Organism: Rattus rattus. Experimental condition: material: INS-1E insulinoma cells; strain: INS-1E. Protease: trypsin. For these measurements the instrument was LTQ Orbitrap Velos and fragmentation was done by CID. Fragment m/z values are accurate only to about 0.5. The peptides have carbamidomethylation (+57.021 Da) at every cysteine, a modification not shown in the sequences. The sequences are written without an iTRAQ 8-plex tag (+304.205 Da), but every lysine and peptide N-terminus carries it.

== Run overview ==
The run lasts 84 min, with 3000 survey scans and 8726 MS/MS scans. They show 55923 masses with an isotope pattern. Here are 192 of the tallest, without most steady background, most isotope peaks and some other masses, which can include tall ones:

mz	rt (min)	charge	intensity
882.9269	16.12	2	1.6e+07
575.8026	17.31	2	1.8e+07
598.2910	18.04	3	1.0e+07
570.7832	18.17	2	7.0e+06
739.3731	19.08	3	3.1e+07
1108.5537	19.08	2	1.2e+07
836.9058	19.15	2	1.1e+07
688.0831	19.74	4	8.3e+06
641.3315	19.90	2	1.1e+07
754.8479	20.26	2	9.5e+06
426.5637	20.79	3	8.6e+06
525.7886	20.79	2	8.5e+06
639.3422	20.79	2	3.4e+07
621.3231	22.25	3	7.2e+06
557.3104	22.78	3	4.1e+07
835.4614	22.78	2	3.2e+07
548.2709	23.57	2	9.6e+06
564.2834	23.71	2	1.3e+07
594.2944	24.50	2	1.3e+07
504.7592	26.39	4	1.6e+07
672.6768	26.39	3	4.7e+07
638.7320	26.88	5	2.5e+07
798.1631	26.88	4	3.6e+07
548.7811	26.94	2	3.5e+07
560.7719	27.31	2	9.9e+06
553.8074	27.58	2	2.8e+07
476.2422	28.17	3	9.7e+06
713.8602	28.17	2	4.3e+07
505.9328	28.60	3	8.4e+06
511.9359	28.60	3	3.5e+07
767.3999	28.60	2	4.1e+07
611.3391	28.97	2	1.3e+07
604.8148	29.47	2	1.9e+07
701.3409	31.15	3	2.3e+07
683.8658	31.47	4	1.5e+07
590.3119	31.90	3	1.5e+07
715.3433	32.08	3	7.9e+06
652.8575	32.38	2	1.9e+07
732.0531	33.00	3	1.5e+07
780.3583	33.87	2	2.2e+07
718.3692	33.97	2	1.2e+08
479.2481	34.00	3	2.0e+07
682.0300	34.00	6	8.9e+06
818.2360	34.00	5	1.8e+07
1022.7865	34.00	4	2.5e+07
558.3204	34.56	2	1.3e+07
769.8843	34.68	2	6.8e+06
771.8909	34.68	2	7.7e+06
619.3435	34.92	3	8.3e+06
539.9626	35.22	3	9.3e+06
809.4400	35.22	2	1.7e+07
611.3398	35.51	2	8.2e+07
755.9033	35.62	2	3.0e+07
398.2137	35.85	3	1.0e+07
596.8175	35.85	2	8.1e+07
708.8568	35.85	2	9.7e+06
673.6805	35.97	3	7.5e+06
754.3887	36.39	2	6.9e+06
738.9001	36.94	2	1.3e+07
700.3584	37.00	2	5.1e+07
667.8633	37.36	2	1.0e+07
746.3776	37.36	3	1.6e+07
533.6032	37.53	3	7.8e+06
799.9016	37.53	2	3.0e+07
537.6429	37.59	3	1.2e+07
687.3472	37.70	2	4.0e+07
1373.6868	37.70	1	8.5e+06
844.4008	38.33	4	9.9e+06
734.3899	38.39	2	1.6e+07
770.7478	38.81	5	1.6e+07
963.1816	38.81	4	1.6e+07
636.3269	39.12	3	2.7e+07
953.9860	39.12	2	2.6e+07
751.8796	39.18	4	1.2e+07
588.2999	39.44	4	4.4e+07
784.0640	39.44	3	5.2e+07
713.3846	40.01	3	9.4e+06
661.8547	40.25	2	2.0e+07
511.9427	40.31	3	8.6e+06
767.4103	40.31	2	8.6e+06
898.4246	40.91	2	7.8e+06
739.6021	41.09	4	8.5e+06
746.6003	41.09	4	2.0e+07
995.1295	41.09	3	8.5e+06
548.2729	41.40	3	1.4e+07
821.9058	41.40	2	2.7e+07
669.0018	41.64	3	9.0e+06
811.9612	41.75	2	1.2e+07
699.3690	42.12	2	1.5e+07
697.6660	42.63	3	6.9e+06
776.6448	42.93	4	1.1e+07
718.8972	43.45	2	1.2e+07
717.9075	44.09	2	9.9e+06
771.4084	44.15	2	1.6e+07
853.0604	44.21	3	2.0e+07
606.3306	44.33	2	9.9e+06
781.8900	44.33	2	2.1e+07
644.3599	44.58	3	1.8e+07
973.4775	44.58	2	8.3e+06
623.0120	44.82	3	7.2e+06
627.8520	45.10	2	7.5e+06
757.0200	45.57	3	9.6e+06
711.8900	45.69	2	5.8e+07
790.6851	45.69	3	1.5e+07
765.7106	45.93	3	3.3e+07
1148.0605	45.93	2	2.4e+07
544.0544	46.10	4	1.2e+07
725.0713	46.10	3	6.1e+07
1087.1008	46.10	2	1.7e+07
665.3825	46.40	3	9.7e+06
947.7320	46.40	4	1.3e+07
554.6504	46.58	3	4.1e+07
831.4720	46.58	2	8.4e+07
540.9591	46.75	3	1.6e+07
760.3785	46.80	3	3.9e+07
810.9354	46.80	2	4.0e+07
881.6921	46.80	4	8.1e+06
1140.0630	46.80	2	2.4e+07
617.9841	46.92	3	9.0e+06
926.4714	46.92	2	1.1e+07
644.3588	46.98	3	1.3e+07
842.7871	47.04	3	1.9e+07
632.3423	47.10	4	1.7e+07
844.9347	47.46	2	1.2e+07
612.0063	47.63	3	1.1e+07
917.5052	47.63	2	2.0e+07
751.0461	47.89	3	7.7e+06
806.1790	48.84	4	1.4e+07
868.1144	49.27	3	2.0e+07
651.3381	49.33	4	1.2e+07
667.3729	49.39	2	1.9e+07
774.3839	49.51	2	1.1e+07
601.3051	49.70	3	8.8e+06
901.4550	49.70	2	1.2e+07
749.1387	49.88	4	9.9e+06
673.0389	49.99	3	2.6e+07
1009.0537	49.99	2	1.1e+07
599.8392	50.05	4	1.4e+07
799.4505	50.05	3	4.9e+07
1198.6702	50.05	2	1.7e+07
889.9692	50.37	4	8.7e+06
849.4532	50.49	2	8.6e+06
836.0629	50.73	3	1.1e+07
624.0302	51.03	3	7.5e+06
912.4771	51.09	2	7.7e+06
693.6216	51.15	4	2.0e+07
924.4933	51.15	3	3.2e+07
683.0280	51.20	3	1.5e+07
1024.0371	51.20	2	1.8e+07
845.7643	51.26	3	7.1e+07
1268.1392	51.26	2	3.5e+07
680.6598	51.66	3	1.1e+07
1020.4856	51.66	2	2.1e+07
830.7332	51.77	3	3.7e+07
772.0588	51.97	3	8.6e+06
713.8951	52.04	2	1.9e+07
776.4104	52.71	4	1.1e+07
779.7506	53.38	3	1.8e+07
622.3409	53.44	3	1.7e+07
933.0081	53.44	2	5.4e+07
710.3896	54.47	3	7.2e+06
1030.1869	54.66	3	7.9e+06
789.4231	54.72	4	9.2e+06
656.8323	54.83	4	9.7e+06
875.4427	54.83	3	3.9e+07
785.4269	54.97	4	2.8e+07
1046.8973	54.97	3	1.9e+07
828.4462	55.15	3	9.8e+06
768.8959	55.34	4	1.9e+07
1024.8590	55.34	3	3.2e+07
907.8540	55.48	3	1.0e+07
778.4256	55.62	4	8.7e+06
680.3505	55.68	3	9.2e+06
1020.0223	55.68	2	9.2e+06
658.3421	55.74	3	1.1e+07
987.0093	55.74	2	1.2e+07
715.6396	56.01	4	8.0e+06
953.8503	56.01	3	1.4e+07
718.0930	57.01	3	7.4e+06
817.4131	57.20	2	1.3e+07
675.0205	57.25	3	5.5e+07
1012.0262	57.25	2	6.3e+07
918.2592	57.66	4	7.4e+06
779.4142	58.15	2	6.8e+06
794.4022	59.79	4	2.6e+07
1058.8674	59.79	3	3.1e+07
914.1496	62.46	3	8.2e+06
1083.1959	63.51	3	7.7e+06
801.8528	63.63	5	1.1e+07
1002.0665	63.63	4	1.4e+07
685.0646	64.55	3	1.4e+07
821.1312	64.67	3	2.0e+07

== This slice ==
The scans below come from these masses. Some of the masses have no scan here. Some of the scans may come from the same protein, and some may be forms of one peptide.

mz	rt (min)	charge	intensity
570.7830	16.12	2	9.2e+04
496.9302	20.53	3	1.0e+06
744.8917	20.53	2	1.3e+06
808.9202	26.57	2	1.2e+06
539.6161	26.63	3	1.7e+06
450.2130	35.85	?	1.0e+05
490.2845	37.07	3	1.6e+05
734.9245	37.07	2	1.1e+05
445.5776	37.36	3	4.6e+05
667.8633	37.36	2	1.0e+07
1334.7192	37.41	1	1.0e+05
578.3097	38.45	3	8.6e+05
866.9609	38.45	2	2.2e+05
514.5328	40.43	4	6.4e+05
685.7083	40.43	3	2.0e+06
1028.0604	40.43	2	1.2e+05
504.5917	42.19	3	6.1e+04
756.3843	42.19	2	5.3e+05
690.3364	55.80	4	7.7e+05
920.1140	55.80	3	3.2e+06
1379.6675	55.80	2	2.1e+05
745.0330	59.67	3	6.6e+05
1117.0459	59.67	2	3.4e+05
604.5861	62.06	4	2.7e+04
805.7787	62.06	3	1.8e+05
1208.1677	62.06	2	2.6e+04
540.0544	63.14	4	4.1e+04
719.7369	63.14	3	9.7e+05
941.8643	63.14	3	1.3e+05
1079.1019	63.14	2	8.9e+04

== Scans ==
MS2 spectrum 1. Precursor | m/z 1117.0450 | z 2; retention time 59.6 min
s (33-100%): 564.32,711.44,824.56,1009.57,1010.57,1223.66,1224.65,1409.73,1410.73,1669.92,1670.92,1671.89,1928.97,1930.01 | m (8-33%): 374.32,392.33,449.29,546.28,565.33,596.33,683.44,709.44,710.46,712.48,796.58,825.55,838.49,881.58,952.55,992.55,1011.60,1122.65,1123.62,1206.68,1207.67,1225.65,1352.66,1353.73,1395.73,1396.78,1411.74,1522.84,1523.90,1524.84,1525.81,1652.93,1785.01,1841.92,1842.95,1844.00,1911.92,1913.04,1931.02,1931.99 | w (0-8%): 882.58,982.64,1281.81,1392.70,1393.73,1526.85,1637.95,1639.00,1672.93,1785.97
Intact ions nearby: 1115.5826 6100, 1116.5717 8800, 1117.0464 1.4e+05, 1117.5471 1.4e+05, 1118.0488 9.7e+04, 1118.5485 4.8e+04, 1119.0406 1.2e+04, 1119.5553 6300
Assignments:
* 596.33 = y4
* 709.44 = y5
* 838.49 = y6
* 952.55 = y7
* 1009.57 = y8
* 1122.65 = y9
* 1223.66 = y10
* 1352.66 = y11
* 1409.73 = y12
* 1522.84 = y13
* 1669.92 = y14
* 1841.92 = y16
* 392.33 = b1
* 564.32 = b3
* 711.44 = b4
* 824.56 = b5
* 881.58 = b6
* 1010.57 = b7
* 1281.81 = b10
* 1395.73 = b11
* 1524.84 = b12
* 1637.95 = b13
* 1785.01 = b14
* 1392.70 = y12-NH3
* 1652.93 = y14-NH3
* 546.28 = b3-H2O
* 683.44 = a4
* 796.58 = a5
* 982.64 = a7
* 449.29 = y3 or b2
* 992.55 = b7-H2O or y8-NH3
* 1206.68 = b9-H2O or y10-NH3
* 565.33 = b3 iso1
* 710.46 = y5 iso1
* 712.48 = b4 iso1
* 825.55 = b5 iso1
* 882.58 = b6 iso1
* 1011.60 = b7 iso1
* 1123.62 = y9 iso1
* 1353.73 = y11 iso1
* 1393.73 = y12-NH3 iso1
* 1396.78 = b11 iso1
* 1410.73 = y12 iso1
* 1523.90 = y13 iso1
* 1525.81 = b12 iso1
* 1639.00 = b13 iso1
* 1670.92 = y14 iso1
* 1785.97 = b14 iso1
* 1842.95 = y16 iso1
Match: SGDFLGETIGNELFNCR - 99%
Protein: Ubiquitin carboxyl-terminal hydrolase 34 (Usp34, A0A8I5ZVK3, Rattus norvegicus)

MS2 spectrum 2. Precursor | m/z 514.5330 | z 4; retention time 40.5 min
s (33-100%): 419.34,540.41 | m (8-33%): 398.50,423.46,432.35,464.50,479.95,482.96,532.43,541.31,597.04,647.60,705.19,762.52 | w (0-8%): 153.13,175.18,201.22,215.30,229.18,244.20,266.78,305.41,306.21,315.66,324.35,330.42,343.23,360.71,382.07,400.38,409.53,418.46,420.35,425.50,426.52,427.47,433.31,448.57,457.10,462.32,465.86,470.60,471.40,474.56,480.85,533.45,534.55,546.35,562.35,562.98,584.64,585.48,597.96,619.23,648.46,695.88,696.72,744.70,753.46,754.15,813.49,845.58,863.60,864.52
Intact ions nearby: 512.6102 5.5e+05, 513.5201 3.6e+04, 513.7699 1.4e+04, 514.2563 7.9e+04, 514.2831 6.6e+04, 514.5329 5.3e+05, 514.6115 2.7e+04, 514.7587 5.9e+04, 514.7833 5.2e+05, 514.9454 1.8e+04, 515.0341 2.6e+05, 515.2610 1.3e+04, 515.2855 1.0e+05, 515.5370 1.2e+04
Assignments:
* 175.18 = y1
* 482.96 = y5²⁺
* 540.41 = y6²⁺
* 597.04 = y7²⁺
* 398.50 = y7³⁺
* 705.19 = y9²⁺
* 419.34 = b1
* 532.43 = b2
* 863.60 = b5
* 464.50 = y9-H2O³⁺
* 479.95 = b6-H2O²⁺
* 432.35 = y8³⁺ or b5²⁺
* 647.60 = y8²⁺ or b3
* 762.52 = b4 or y10²⁺
* 420.35 = b1 iso1
* 533.45 = b2 iso1
* 864.52 = b5 iso1
Match: NLDDTIDDEKLR - 99%
Protein: a variant or close relative of Polyadenylate-binding protein 1 (Pabpc1, Q9EPH8, Rattus norvegicus)

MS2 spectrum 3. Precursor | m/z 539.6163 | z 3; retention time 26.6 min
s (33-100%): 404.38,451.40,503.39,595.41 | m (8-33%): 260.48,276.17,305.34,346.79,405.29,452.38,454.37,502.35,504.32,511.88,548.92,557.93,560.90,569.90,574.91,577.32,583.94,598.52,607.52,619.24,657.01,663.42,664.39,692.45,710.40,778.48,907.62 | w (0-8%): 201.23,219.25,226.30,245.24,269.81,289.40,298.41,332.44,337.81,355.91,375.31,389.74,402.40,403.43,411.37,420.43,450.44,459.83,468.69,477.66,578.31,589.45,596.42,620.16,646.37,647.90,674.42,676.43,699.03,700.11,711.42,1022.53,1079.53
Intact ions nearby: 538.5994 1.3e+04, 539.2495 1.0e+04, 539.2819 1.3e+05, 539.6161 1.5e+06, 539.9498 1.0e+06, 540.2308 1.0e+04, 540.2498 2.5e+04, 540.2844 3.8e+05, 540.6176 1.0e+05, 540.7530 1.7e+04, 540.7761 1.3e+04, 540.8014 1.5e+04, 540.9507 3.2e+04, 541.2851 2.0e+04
Assignments:
* 451.40 = y1
* 226.30 = y1²⁺
* 269.81 = y2²⁺
* 595.41 = y3
* 298.41 = y3²⁺
* 710.40 = y4
* 355.91 = y4²⁺
* 420.43 = y5²⁺
* 557.93 = y7²⁺
* 607.52 = y8²⁺
* 404.38 = b1
* 503.39 = b2
* 663.42 = b3
* 778.48 = b4
* 389.74 = b4²⁺
* 907.62 = b5
* 454.37 = b5²⁺
* 1022.53 = b6
* 511.88 = b6²⁺
* 1079.53 = b7
* 583.94 = b8²⁺
* 577.32 = y3-H2O
* 692.45 = y4-H2O
* 346.79 = y4-H2O²⁺
* 548.92 = y7-H2O²⁺
* 598.52 = y8-H2O²⁺
* 574.91 = b8-H2O²⁺
* 405.29 = b1 iso1
* 452.38 = y1 iso1
* 504.32 = b2 iso1
* 578.31 = y3-H2O iso1
* 596.42 = y3 iso1
* 664.39 = b3 iso1
* 711.42 = y4 iso1
Match: VVCDEN(deam)GSK - 99%
Protein: Polyadenylate-binding protein 1 (Pabpc1, Q9EPH8, Rattus norvegicus)

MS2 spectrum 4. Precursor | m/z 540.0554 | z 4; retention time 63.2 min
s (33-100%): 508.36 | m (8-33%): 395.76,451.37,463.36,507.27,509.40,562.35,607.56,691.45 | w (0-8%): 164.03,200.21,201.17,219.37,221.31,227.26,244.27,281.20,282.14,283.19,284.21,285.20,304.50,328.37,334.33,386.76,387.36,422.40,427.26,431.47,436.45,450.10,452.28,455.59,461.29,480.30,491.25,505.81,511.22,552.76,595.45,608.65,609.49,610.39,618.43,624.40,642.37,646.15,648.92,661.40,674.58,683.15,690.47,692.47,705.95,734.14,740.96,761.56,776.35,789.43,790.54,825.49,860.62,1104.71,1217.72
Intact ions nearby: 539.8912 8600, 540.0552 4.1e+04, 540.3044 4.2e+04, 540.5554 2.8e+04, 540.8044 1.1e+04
Assignments:
* 451.37 = y1
* 508.36 = y2
* 607.56 = y3
* 304.50 = y3²⁺
* 648.92 = y9²⁺
* 734.14 = y11²⁺
* 463.36 = b2
* 562.35 = b3
* 691.45 = b4
* 395.76 = b5²⁺
* 552.76 = b8²⁺
* 1217.72 = b9
* 661.40 = y4-NH3
* 789.43 = y12-H2O²⁺
* 452.28 = y1 iso1
* 509.40 = y2 iso1
* 608.65 = y3 iso1
* 692.47 = b4 iso1
Match: SAVEVAQDIFDAVGK - 99%
Protein: Dehydrogenase/reductase SDR family member 7B (Dhrs7b, Q5RJY4, Rattus norvegicus)

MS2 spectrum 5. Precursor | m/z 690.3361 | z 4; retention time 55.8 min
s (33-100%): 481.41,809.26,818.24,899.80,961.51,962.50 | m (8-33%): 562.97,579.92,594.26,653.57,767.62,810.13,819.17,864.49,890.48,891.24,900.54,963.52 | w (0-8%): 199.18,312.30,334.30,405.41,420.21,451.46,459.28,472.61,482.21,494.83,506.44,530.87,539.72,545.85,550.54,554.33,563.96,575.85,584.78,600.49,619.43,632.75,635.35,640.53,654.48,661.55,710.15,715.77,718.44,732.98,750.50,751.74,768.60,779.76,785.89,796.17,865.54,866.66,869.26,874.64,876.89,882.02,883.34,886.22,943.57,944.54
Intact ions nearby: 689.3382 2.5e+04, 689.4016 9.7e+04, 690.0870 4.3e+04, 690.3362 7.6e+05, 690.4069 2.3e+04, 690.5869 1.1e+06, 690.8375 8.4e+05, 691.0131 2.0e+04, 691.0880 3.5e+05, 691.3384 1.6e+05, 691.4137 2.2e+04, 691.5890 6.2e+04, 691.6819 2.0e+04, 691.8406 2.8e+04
Assignments:
* 405.41 = y3
* 635.35 = y5
* 750.50 = y6
* 864.49 = y7
* 961.51 = y8
* 481.41 = y8²⁺
* 562.97 = y9²⁺
* 886.22 = y15²⁺
* 420.21 = b1
* 579.92 = b8²⁺
* 710.15 = b10²⁺
* 767.62 = b11²⁺
* 818.24 = b12²⁺
* 899.80 = b13²⁺
* 943.57 = y8-H2O
* 944.54 = y8-NH3
* 809.26 = b12-H2O²⁺
* 890.48 = b13-H2O²⁺
* 653.57 = b9²⁺ or a3
* 865.54 = y7 iso1
* 962.50 = y8 iso1
Match: DNFHGLAVFLDTYPNDETTER - 99%
Protein: Lman2 protein (Lman2, B0BNG3, Rattus norvegicus)

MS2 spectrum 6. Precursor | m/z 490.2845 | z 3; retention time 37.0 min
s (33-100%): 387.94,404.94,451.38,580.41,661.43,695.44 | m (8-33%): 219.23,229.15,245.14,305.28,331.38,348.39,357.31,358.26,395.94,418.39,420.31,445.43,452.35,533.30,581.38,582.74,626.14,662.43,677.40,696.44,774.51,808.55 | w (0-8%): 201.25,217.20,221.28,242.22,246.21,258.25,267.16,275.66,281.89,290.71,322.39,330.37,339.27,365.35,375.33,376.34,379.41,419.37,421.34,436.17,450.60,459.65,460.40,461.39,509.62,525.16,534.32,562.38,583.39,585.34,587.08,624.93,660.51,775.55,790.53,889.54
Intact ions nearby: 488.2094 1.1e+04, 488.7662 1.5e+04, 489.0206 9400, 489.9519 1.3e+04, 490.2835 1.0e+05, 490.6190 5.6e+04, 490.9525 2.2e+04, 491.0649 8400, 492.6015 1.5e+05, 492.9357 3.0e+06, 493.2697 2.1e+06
Assignments:
* 451.38 = y1
* 580.41 = y2
* 290.71 = y2²⁺
* 695.44 = y3
* 348.39 = y3²⁺
* 808.55 = y4
* 404.94 = y4²⁺
* 420.31 = b1
* 533.30 = b2
* 661.43 = b3
* 331.38 = b3²⁺
* 774.51 = b4
* 387.94 = b4²⁺
* 889.54 = b5
* 445.43 = b5²⁺
* 562.38 = y2-H2O
* 677.40 = y3-H2O
* 790.53 = y4-H2O
* 395.94 = y4-H2O²⁺
* 421.34 = b1 iso1
* 452.35 = y1 iso1
* 534.32 = b2 iso1
* 581.38 = y2 iso1
* 662.43 = b3 iso1
* 696.44 = y3 iso1
* 775.55 = b4 iso1
Match: DLQLDEK - 99%
Protein: Ral GTPase-activating protein subunit alpha-1 (Ralgapa1, O55007, Rattus norvegicus)

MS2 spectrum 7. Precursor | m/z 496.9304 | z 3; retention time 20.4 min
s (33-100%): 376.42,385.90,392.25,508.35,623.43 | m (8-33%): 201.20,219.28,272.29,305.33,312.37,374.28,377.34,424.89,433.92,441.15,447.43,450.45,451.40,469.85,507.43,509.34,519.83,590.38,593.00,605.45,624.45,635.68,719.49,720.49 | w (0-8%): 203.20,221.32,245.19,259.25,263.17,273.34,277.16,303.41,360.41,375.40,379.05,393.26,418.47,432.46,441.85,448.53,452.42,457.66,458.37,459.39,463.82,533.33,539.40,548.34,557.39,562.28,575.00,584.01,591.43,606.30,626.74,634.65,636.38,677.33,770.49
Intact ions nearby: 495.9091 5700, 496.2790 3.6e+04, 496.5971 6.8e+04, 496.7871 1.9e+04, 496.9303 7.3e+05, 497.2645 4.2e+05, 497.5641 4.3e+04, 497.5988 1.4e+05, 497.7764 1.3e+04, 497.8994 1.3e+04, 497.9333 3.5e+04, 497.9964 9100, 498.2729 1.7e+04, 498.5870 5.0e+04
Assignments:
* 451.40 = y1
* 508.35 = y2
* 623.43 = y3
* 312.37 = y3²⁺
* 770.49 = y4
* 385.90 = y4²⁺
* 450.45 = y5²⁺
* 557.39 = y7²⁺
* 376.42 = b1
* 590.38 = b3
* 719.49 = b4
* 433.92 = b5²⁺
* 519.83 = b7²⁺
* 605.45 = y3-H2O
* 424.89 = b5-H2O²⁺
* 447.43 = a2
* 377.34 = b1 iso1
* 452.42 = y1 iso1
* 509.34 = y2 iso1
* 591.43 = b3 iso1
* 624.45 = y3 iso1
* 720.49 = b4 iso1
Match: AVDEM(ox)N(deam)GK - 99%
Protein: Polyadenylate-binding protein 1 (Pabpc1, Q9EPH8, Rattus norvegicus)

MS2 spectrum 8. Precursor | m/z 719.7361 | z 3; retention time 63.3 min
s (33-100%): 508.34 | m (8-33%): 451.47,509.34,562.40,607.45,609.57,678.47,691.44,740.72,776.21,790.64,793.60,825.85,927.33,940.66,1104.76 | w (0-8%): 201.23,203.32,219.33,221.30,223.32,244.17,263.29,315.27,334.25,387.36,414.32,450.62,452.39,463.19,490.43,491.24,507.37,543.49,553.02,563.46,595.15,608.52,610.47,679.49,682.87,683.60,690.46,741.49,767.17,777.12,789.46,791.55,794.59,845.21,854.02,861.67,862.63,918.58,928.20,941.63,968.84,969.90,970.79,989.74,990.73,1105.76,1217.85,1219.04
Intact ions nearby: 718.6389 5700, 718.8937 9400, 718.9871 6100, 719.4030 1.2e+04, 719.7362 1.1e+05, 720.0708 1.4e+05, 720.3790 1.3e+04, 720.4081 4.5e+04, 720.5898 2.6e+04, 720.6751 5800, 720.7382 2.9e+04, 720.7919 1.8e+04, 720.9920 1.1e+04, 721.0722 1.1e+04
The same neutral mass as scan 4, at another charge and at about the same time. The peaks in common include scan 4's b3, b4, b8²⁺, b9, y1, y2 and y3.
Assignments:
* 451.47 = y1
* 508.34 = y2
* 607.45 = y3
* 678.47 = y4
* 793.60 = y5
* 940.66 = y6
* 562.40 = b3
* 691.44 = b4
* 790.64 = b5
* 861.67 = b6
* 989.74 = b7
* 1104.76 = b8
* 553.02 = b8²⁺
* 1217.85 = b9
* 609.57 = b9²⁺
* 740.72 = b11²⁺
* 776.21 = b12²⁺
* 825.85 = b13²⁺
* 854.02 = b14²⁺
* 490.43 = y2-H2O
* 767.17 = b12-H2O²⁺
* 845.21 = b14-H2O²⁺
* 452.39 = y1 iso1
* 509.34 = y2 iso1
* 563.46 = b3 iso1
* 608.52 = y3 iso1
* 679.49 = y4 iso1
* 791.55 = b5 iso1
* 794.59 = y5 iso1
* 862.63 = b6 iso1
* 941.63 = y6 iso1
* 990.73 = b7 iso1
* 1105.76 = b8 iso1
* 1219.04 = b9 iso1
Match: SAVEVAQDIFDAVGK - 99%
Protein: Dehydrogenase/reductase SDR family member 7B (Dhrs7b, Q5RJY4, Rattus norvegicus)

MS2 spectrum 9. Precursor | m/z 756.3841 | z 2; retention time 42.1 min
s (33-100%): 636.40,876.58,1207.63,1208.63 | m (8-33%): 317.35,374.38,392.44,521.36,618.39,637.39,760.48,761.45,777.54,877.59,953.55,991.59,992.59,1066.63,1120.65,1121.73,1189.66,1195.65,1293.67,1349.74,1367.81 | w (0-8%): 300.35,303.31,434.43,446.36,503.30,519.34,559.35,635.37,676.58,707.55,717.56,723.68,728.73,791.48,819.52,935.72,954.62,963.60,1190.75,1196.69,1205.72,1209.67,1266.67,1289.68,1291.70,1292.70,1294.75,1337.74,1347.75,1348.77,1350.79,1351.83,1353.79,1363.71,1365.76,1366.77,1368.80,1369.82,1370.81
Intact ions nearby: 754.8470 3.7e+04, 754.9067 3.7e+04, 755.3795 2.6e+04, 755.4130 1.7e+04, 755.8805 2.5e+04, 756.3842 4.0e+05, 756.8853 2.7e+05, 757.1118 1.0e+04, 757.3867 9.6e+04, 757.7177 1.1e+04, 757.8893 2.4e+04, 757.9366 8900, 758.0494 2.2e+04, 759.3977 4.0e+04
Assignments:
* 317.35 = y3
* 446.36 = y4
* 559.35 = y5
* 777.54 = y6
* 876.58 = y7
* 991.59 = y8
* 1120.65 = y9
* 392.44 = b1
* 521.36 = b2
* 636.40 = b3
* 953.55 = b5
* 1066.63 = b6
* 1195.65 = b7
* 1266.67 = b8
* 1337.74 = b9
* 300.35 = y3-NH3
* 760.48 = y6-NH3
* 503.30 = b2-H2O
* 618.39 = b3-H2O
* 717.56 = b4-H2O
* 707.55 = a4
* 637.39 = b3 iso1
* 761.45 = y6-NH3 iso1
* 877.59 = y7 iso1
* 954.62 = b5 iso1
* 992.59 = y8 iso1
* 1121.73 = y9 iso1
* 1196.69 = b7 iso1
Match: SEDVW(diox)LEAAR - 90%
Protein: Pre-mRNA-processing factor 6 (Prpf6, A1A5S1, Rattus norvegicus)

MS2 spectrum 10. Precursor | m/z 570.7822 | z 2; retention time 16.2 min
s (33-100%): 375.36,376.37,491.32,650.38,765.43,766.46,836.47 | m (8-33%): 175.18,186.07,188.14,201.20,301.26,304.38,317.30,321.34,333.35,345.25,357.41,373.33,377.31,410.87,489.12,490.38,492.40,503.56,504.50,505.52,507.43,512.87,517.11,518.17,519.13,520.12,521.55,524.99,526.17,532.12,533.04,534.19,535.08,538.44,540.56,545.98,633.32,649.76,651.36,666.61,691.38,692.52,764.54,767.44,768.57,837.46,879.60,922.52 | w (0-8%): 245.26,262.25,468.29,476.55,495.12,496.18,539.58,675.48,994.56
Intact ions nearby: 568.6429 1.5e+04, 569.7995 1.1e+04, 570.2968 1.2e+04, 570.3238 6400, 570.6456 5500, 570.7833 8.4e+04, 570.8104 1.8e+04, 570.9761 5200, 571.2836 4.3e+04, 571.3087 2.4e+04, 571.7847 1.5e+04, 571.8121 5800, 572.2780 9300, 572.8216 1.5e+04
Assignments:
* 175.18 = y1
* 262.25 = y2
* 375.36 = y3
* 490.38 = y4
* 650.38 = y5
* 765.43 = y6
* 491.32 = b2
* 766.46 = b4
* 879.60 = b5
* 245.26 = y2-NH3
* 633.32 = b3-H2O or y5-NH3
* 492.40 = b2 iso1
* 767.44 = b4 iso1
Match: ADCDISR - 99%
Protein: Myosin phosphatase Rho-interacting protein (Mprip, Q9ERE6, Rattus norvegicus)

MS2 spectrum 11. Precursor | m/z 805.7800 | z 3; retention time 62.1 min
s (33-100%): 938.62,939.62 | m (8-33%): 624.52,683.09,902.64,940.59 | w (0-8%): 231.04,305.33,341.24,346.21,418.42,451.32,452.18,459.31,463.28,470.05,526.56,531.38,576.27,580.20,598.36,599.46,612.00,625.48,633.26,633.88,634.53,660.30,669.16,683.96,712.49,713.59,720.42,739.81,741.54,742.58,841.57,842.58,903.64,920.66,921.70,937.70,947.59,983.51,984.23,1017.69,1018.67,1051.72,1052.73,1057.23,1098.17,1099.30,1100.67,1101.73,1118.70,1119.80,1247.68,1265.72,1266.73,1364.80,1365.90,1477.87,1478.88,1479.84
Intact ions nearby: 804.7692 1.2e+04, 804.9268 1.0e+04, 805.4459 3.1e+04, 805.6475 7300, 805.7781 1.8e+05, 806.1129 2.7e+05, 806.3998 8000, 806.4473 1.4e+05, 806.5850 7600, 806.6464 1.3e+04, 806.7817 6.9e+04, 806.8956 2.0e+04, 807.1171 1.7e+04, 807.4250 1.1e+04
Assignments:
* 451.32 = y1
* 598.36 = y2
* 712.49 = y3
* 841.57 = y4
* 938.62 = y5
* 470.05 = y5²⁺
* 1051.72 = y6
* 418.42 = b1
* 531.38 = b2
* 660.30 = b3
* 902.64 = b5
* 1017.69 = b6
* 1118.70 = b7
* 1265.72 = b8
* 1364.80 = b9
* 683.09 = b9²⁺
* 1477.87 = b10
* 1100.67 = b7-H2O
* 624.52 = b8-H2O²⁺
* 452.18 = y1 iso1
* 599.46 = y2 iso1
* 713.59 = y3 iso1
* 903.64 = b5 iso1
* 939.62 = y5 iso1
* 1018.67 = b6 iso1
* 1052.73 = y6 iso1
* 1101.73 = b7-H2O iso1
* 1119.80 = b7 iso1
* 1266.73 = b8 iso1
* 1365.90 = b9 iso1
* 1478.88 = b10 iso1
Match: ILEEIDTM(ox)VLPENFK - 99%
Protein: BAG family molecular chaperone regulator 1 (Bag1, B0K019, Rattus norvegicus)

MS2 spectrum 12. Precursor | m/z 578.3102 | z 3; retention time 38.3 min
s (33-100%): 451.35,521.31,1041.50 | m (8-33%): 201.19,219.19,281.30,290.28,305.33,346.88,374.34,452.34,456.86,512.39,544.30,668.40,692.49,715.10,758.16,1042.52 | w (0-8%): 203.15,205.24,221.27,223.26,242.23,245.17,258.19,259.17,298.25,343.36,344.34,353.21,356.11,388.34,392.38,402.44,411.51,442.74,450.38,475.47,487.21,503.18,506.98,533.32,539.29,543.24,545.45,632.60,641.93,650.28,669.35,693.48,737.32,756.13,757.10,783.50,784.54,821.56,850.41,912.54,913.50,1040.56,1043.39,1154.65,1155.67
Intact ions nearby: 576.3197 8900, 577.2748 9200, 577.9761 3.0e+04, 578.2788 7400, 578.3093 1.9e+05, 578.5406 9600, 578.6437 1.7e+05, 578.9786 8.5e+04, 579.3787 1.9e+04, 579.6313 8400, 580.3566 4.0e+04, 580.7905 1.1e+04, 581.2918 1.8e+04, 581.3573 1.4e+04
Assignments:
* 451.35 = y1
* 290.28 = y2²⁺
* 692.49 = y3
* 346.88 = y3²⁺
* 821.56 = y4
* 411.51 = y4²⁺
* 533.32 = y6²⁺
* 539.29 = b2
* 668.40 = b3
* 783.50 = b4
* 912.54 = b5
* 456.86 = b5²⁺
* 1041.50 = b6
* 521.31 = b6²⁺
* 1154.65 = b7
* 641.93 = b8²⁺
* 512.39 = b6-H2O²⁺
* 452.34 = y1 iso1
* 669.35 = b3 iso1
* 693.48 = y3 iso1
* 784.54 = b4 iso1
* 913.50 = b5 iso1
* 1042.52 = b6 iso1
* 1155.67 = b7 iso1
Match: SFEDEEIQK - 99%
Protein: A-kinase anchor protein 8 (Akap8, Q63014, Rattus norvegicus)

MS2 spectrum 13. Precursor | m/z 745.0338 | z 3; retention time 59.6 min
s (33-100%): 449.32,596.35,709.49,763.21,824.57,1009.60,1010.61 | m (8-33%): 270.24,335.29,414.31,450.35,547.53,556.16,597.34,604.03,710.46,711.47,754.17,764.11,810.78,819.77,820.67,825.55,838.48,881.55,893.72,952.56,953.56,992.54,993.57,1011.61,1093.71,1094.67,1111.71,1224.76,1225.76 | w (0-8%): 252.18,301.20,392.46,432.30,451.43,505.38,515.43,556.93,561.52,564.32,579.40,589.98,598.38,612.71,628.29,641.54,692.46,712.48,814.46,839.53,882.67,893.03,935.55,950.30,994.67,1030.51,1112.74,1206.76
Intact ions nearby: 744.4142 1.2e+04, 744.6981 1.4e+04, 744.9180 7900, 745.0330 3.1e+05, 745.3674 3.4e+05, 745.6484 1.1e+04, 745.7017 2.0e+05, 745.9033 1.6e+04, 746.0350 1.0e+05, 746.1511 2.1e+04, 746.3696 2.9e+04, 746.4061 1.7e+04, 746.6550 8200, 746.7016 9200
Same neutral mass as scan 1, in a different charge state and at about the same time. Shared peaks include that scan's b3, b5, b6, y4, y5, y6, y7 and y8.
Assignments:
* 335.29 = y2
* 449.32 = y3
* 596.35 = y4
* 709.49 = y5
* 838.48 = y6
* 952.56 = y7
* 1009.60 = y8
* 505.38 = y8²⁺
* 392.46 = b1
* 564.32 = b3
* 824.57 = b5
* 881.55 = b6
* 1111.71 = b8
* 1224.76 = b9
* 641.54 = b10²⁺
* 763.21 = b12²⁺
* 819.77 = b13²⁺
* 950.30 = b15²⁺
* 432.30 = y3-NH3
* 579.40 = y4-NH3
* 692.46 = y5-NH3
* 935.55 = y7-NH3
* 547.53 = b8-H2O²⁺
* 754.17 = b12-H2O²⁺
* 810.78 = b13-H2O²⁺
* 604.03 = b9-H2O²⁺ or y10-NH3²⁺
* 992.54 = y8-NH3 or b7-H2O
* 450.35 = y3 iso1
* 597.34 = y4 iso1
* 710.46 = y5 iso1
* 825.55 = b5 iso1
* 839.53 = y6 iso1
* 882.67 = b6 iso1
* 953.56 = y7 iso1
* 1112.74 = b8 iso1
* 1225.76 = b9 iso1
Match: SGDFLGETIGNELFNCR - 99%
Protein: Ubiquitin carboxyl-terminal hydrolase 34 (Usp34, A0A8I5ZVK3, Rattus norvegicus)

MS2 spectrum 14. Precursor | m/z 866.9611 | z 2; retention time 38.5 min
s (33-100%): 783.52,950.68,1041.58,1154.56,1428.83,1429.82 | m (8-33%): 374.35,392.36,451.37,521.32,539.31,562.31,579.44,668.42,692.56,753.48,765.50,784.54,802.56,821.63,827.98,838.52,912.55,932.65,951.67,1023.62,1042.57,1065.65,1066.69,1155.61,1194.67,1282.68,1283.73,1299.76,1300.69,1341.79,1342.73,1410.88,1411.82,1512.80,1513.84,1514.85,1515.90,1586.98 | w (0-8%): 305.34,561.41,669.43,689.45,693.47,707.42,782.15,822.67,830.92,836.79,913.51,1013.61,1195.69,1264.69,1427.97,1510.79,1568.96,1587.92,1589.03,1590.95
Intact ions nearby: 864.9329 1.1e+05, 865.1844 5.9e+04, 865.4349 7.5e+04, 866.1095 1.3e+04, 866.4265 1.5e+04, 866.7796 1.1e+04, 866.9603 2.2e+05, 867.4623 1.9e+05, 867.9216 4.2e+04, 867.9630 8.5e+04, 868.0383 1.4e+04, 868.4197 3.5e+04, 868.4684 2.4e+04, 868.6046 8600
The same neutral mass as scan 12, at another charge and at about the same time. The peaks in common include that scan's b3, b4, b5, b6, b7, y1, y3 and y4.
Assignments:
* 451.37 = y1
* 579.44 = y2
* 692.56 = y3
* 821.63 = y4
* 950.68 = y5
* 1065.65 = y6
* 1194.67 = y7
* 1341.79 = y8
* 392.36 = b1
* 539.31 = b2
* 668.42 = b3
* 783.52 = b4
* 912.55 = b5
* 1041.58 = b6
* 1154.56 = b7
* 1282.68 = b8
* 561.41 = y2-H2O
* 932.65 = y5-H2O
* 521.32 = b2-H2O
* 765.50 = b4-H2O
* 1023.62 = b6-H2O
* 1264.69 = b8-H2O
* 1013.61 = a6
* 669.43 = b3 iso1
* 693.47 = y3 iso1
* 784.54 = b4 iso1
* 822.67 = y4 iso1
* 913.51 = b5 iso1
* 951.67 = y5 iso1
* 1042.57 = b6 iso1
* 1066.69 = y6 iso1
* 1155.61 = b7 iso1
* 1195.69 = y7 iso1
* 1283.73 = b8 iso1
* 1342.73 = y8 iso1
Match: SFEDEEIQK - 99%
Protein: A-kinase anchor protein 8 (Akap8, Q63014, Rattus norvegicus)

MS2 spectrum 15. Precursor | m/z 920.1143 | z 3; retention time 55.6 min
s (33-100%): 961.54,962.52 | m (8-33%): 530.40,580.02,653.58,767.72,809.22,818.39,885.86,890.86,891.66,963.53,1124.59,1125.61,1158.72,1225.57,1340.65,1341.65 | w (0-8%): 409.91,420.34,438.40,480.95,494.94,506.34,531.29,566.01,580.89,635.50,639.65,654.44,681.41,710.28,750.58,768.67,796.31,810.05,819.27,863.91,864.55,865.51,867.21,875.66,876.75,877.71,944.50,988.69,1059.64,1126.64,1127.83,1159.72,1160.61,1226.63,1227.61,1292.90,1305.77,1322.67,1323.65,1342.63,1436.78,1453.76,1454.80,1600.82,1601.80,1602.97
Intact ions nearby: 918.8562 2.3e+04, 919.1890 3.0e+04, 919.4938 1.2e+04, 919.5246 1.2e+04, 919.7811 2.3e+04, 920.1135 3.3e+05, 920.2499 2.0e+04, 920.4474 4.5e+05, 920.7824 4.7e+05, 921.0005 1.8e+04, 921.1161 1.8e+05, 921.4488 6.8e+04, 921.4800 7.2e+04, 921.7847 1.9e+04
The same neutral mass as scan 5, at another charge and at about the same time. Recurring here: that scan's b1, b8²⁺, b11²⁺, y5, y7, y8 and y15²⁺.
Assignments:
* 635.50 = y5
* 864.55 = y7
* 961.54 = y8
* 1124.59 = y9
* 1225.57 = y10
* 1340.65 = y11
* 1453.76 = y12
* 1600.82 = y13
* 885.86 = y15²⁺
* 420.34 = b1
* 681.41 = b3
* 818.39 = b4
* 409.91 = b4²⁺
* 438.40 = b5²⁺
* 988.69 = b6
* 494.94 = b6²⁺
* 1059.64 = b7
* 530.40 = b7²⁺
* 1158.72 = b8
* 580.02 = b8²⁺
* 1305.77 = b9
* 653.58 = b9²⁺
* 767.72 = b11²⁺
* 1292.90 = b20²⁺
* 944.50 = y8-NH3
* 1322.67 = y11-H2O
* 809.22 = b12-H2O²⁺
* 890.86 = b13-H2O²⁺ or b13-NH3²⁺
* 819.27 = b4 iso1
* 865.51 = y7 iso1
* 962.52 = y8 iso1
* 1125.61 = y9 iso1
* 1159.72 = b8 iso1
* 1226.63 = y10 iso1
* 1341.65 = y11 iso1
* 1454.80 = y12 iso1
* 1601.80 = y13 iso1
Match: DNFHGLAVFLDTYPNDETTER - 99%
Protein: Lman2 protein (Lman2, B0BNG3, Rattus norvegicus)

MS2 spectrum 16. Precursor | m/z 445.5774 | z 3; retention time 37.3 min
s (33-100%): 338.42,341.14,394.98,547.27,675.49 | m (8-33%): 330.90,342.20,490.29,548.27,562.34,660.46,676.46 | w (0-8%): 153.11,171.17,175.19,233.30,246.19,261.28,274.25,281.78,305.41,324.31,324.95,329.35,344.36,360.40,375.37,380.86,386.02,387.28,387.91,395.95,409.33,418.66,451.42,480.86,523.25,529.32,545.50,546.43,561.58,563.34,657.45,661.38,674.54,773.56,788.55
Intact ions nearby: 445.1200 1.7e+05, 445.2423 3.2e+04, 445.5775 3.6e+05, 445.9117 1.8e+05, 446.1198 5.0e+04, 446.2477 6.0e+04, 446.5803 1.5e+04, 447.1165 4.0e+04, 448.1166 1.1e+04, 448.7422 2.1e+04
Assignments:
* 246.19 = y2
* 375.37 = y3
* 490.29 = y4
* 547.27 = y5
* 660.46 = y6
* 330.90 = y6²⁺
* 387.28 = y7²⁺
* 562.34 = b2
* 281.78 = b2²⁺
* 675.49 = b3
* 338.42 = b3²⁺
* 788.55 = b4
* 394.98 = b4²⁺
* 386.02 = b4-H2O²⁺
* 548.27 = y5 iso1
* 563.34 = b2 iso1
* 661.38 = y6 iso1
* 676.46 = b3 iso1
Match: EQILGDEAR - 99%
Protein: Mannosyl-oligosaccharide glucosidase (Mogs, O88941, Rattus norvegicus)

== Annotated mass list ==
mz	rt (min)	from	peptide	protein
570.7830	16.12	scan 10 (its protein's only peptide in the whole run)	ADCDISR	Mprip (rests on one peptide)
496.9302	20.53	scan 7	AVDEM(ox)N(deam)GK	Pabpc1
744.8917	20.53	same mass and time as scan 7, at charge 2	AVDEM(ox)N(deam)GK	Pabpc1
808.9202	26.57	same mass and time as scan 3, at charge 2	VVCDEN(deam)GSK	Pabpc1
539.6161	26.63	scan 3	VVCDEN(deam)GSK	Pabpc1
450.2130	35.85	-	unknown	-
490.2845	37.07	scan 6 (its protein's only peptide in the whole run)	DLQLDEK	Ralgapa1 (rests on one peptide)
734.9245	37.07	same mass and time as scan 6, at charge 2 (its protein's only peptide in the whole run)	DLQLDEK	Ralgapa1 (rests on one peptide)
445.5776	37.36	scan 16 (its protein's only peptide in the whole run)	EQILGDEAR	Mogs (rests on one peptide)
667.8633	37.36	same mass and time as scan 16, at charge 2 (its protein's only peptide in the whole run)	EQILGDEAR	Mogs (rests on one peptide)
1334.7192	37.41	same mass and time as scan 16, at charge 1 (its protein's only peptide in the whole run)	EQILGDEAR	Mogs (rests on one peptide)
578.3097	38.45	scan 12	SFEDEEIQK	Akap8
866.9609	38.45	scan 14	SFEDEEIQK	Akap8
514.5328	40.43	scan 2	NLDDTIDDEKLR	a variant or close relative of Pabpc1
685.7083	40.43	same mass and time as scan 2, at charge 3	NLDDTIDDEKLR	a variant or close relative of Pabpc1
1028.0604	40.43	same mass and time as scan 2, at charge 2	NLDDTIDDEKLR	a variant or close relative of Pabpc1
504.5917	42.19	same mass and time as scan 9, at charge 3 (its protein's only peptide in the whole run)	SEDVW(diox)LEAAR	Prpf6 (rests on one peptide)
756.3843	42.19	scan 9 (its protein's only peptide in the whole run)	SEDVW(diox)LEAAR	Prpf6 (rests on one peptide)
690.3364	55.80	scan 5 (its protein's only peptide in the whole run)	DNFHGLAVFLDTYPNDETTER	Lman2 (rests on one peptide)
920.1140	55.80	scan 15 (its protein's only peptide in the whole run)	DNFHGLAVFLDTYPNDETTER	Lman2 (rests on one peptide)
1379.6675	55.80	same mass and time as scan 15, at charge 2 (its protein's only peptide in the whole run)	DNFHGLAVFLDTYPNDETTER	Lman2 (rests on one peptide)
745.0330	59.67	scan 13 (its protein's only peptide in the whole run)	SGDFLGETIGNELFNCR	Usp34 (rests on one peptide)
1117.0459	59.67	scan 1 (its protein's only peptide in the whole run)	SGDFLGETIGNELFNCR	Usp34 (rests on one peptide)
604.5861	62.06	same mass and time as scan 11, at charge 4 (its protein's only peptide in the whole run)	ILEEIDTM(ox)VLPENFK	Bag1 (rests on one peptide)
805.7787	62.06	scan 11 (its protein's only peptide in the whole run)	ILEEIDTM(ox)VLPENFK	Bag1 (rests on one peptide)
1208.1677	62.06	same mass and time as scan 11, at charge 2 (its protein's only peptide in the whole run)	ILEEIDTM(ox)VLPENFK	Bag1 (rests on one peptide)
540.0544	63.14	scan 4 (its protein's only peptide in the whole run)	SAVEVAQDIFDAVGK	Dhrs7b (rests on one peptide)
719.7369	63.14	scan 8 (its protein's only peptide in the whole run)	SAVEVAQDIFDAVGK	Dhrs7b (rests on one peptide)
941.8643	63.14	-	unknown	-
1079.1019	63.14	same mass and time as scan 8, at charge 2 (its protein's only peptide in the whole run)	SAVEVAQDIFDAVGK	Dhrs7b (rests on one peptide)

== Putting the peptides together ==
- Scans 2, 3 and 7: 3 peptides of Polyadenylate-binding protein 1 (Pabpc1, Q9EPH8, Rattus norvegicus) or of its close relatives.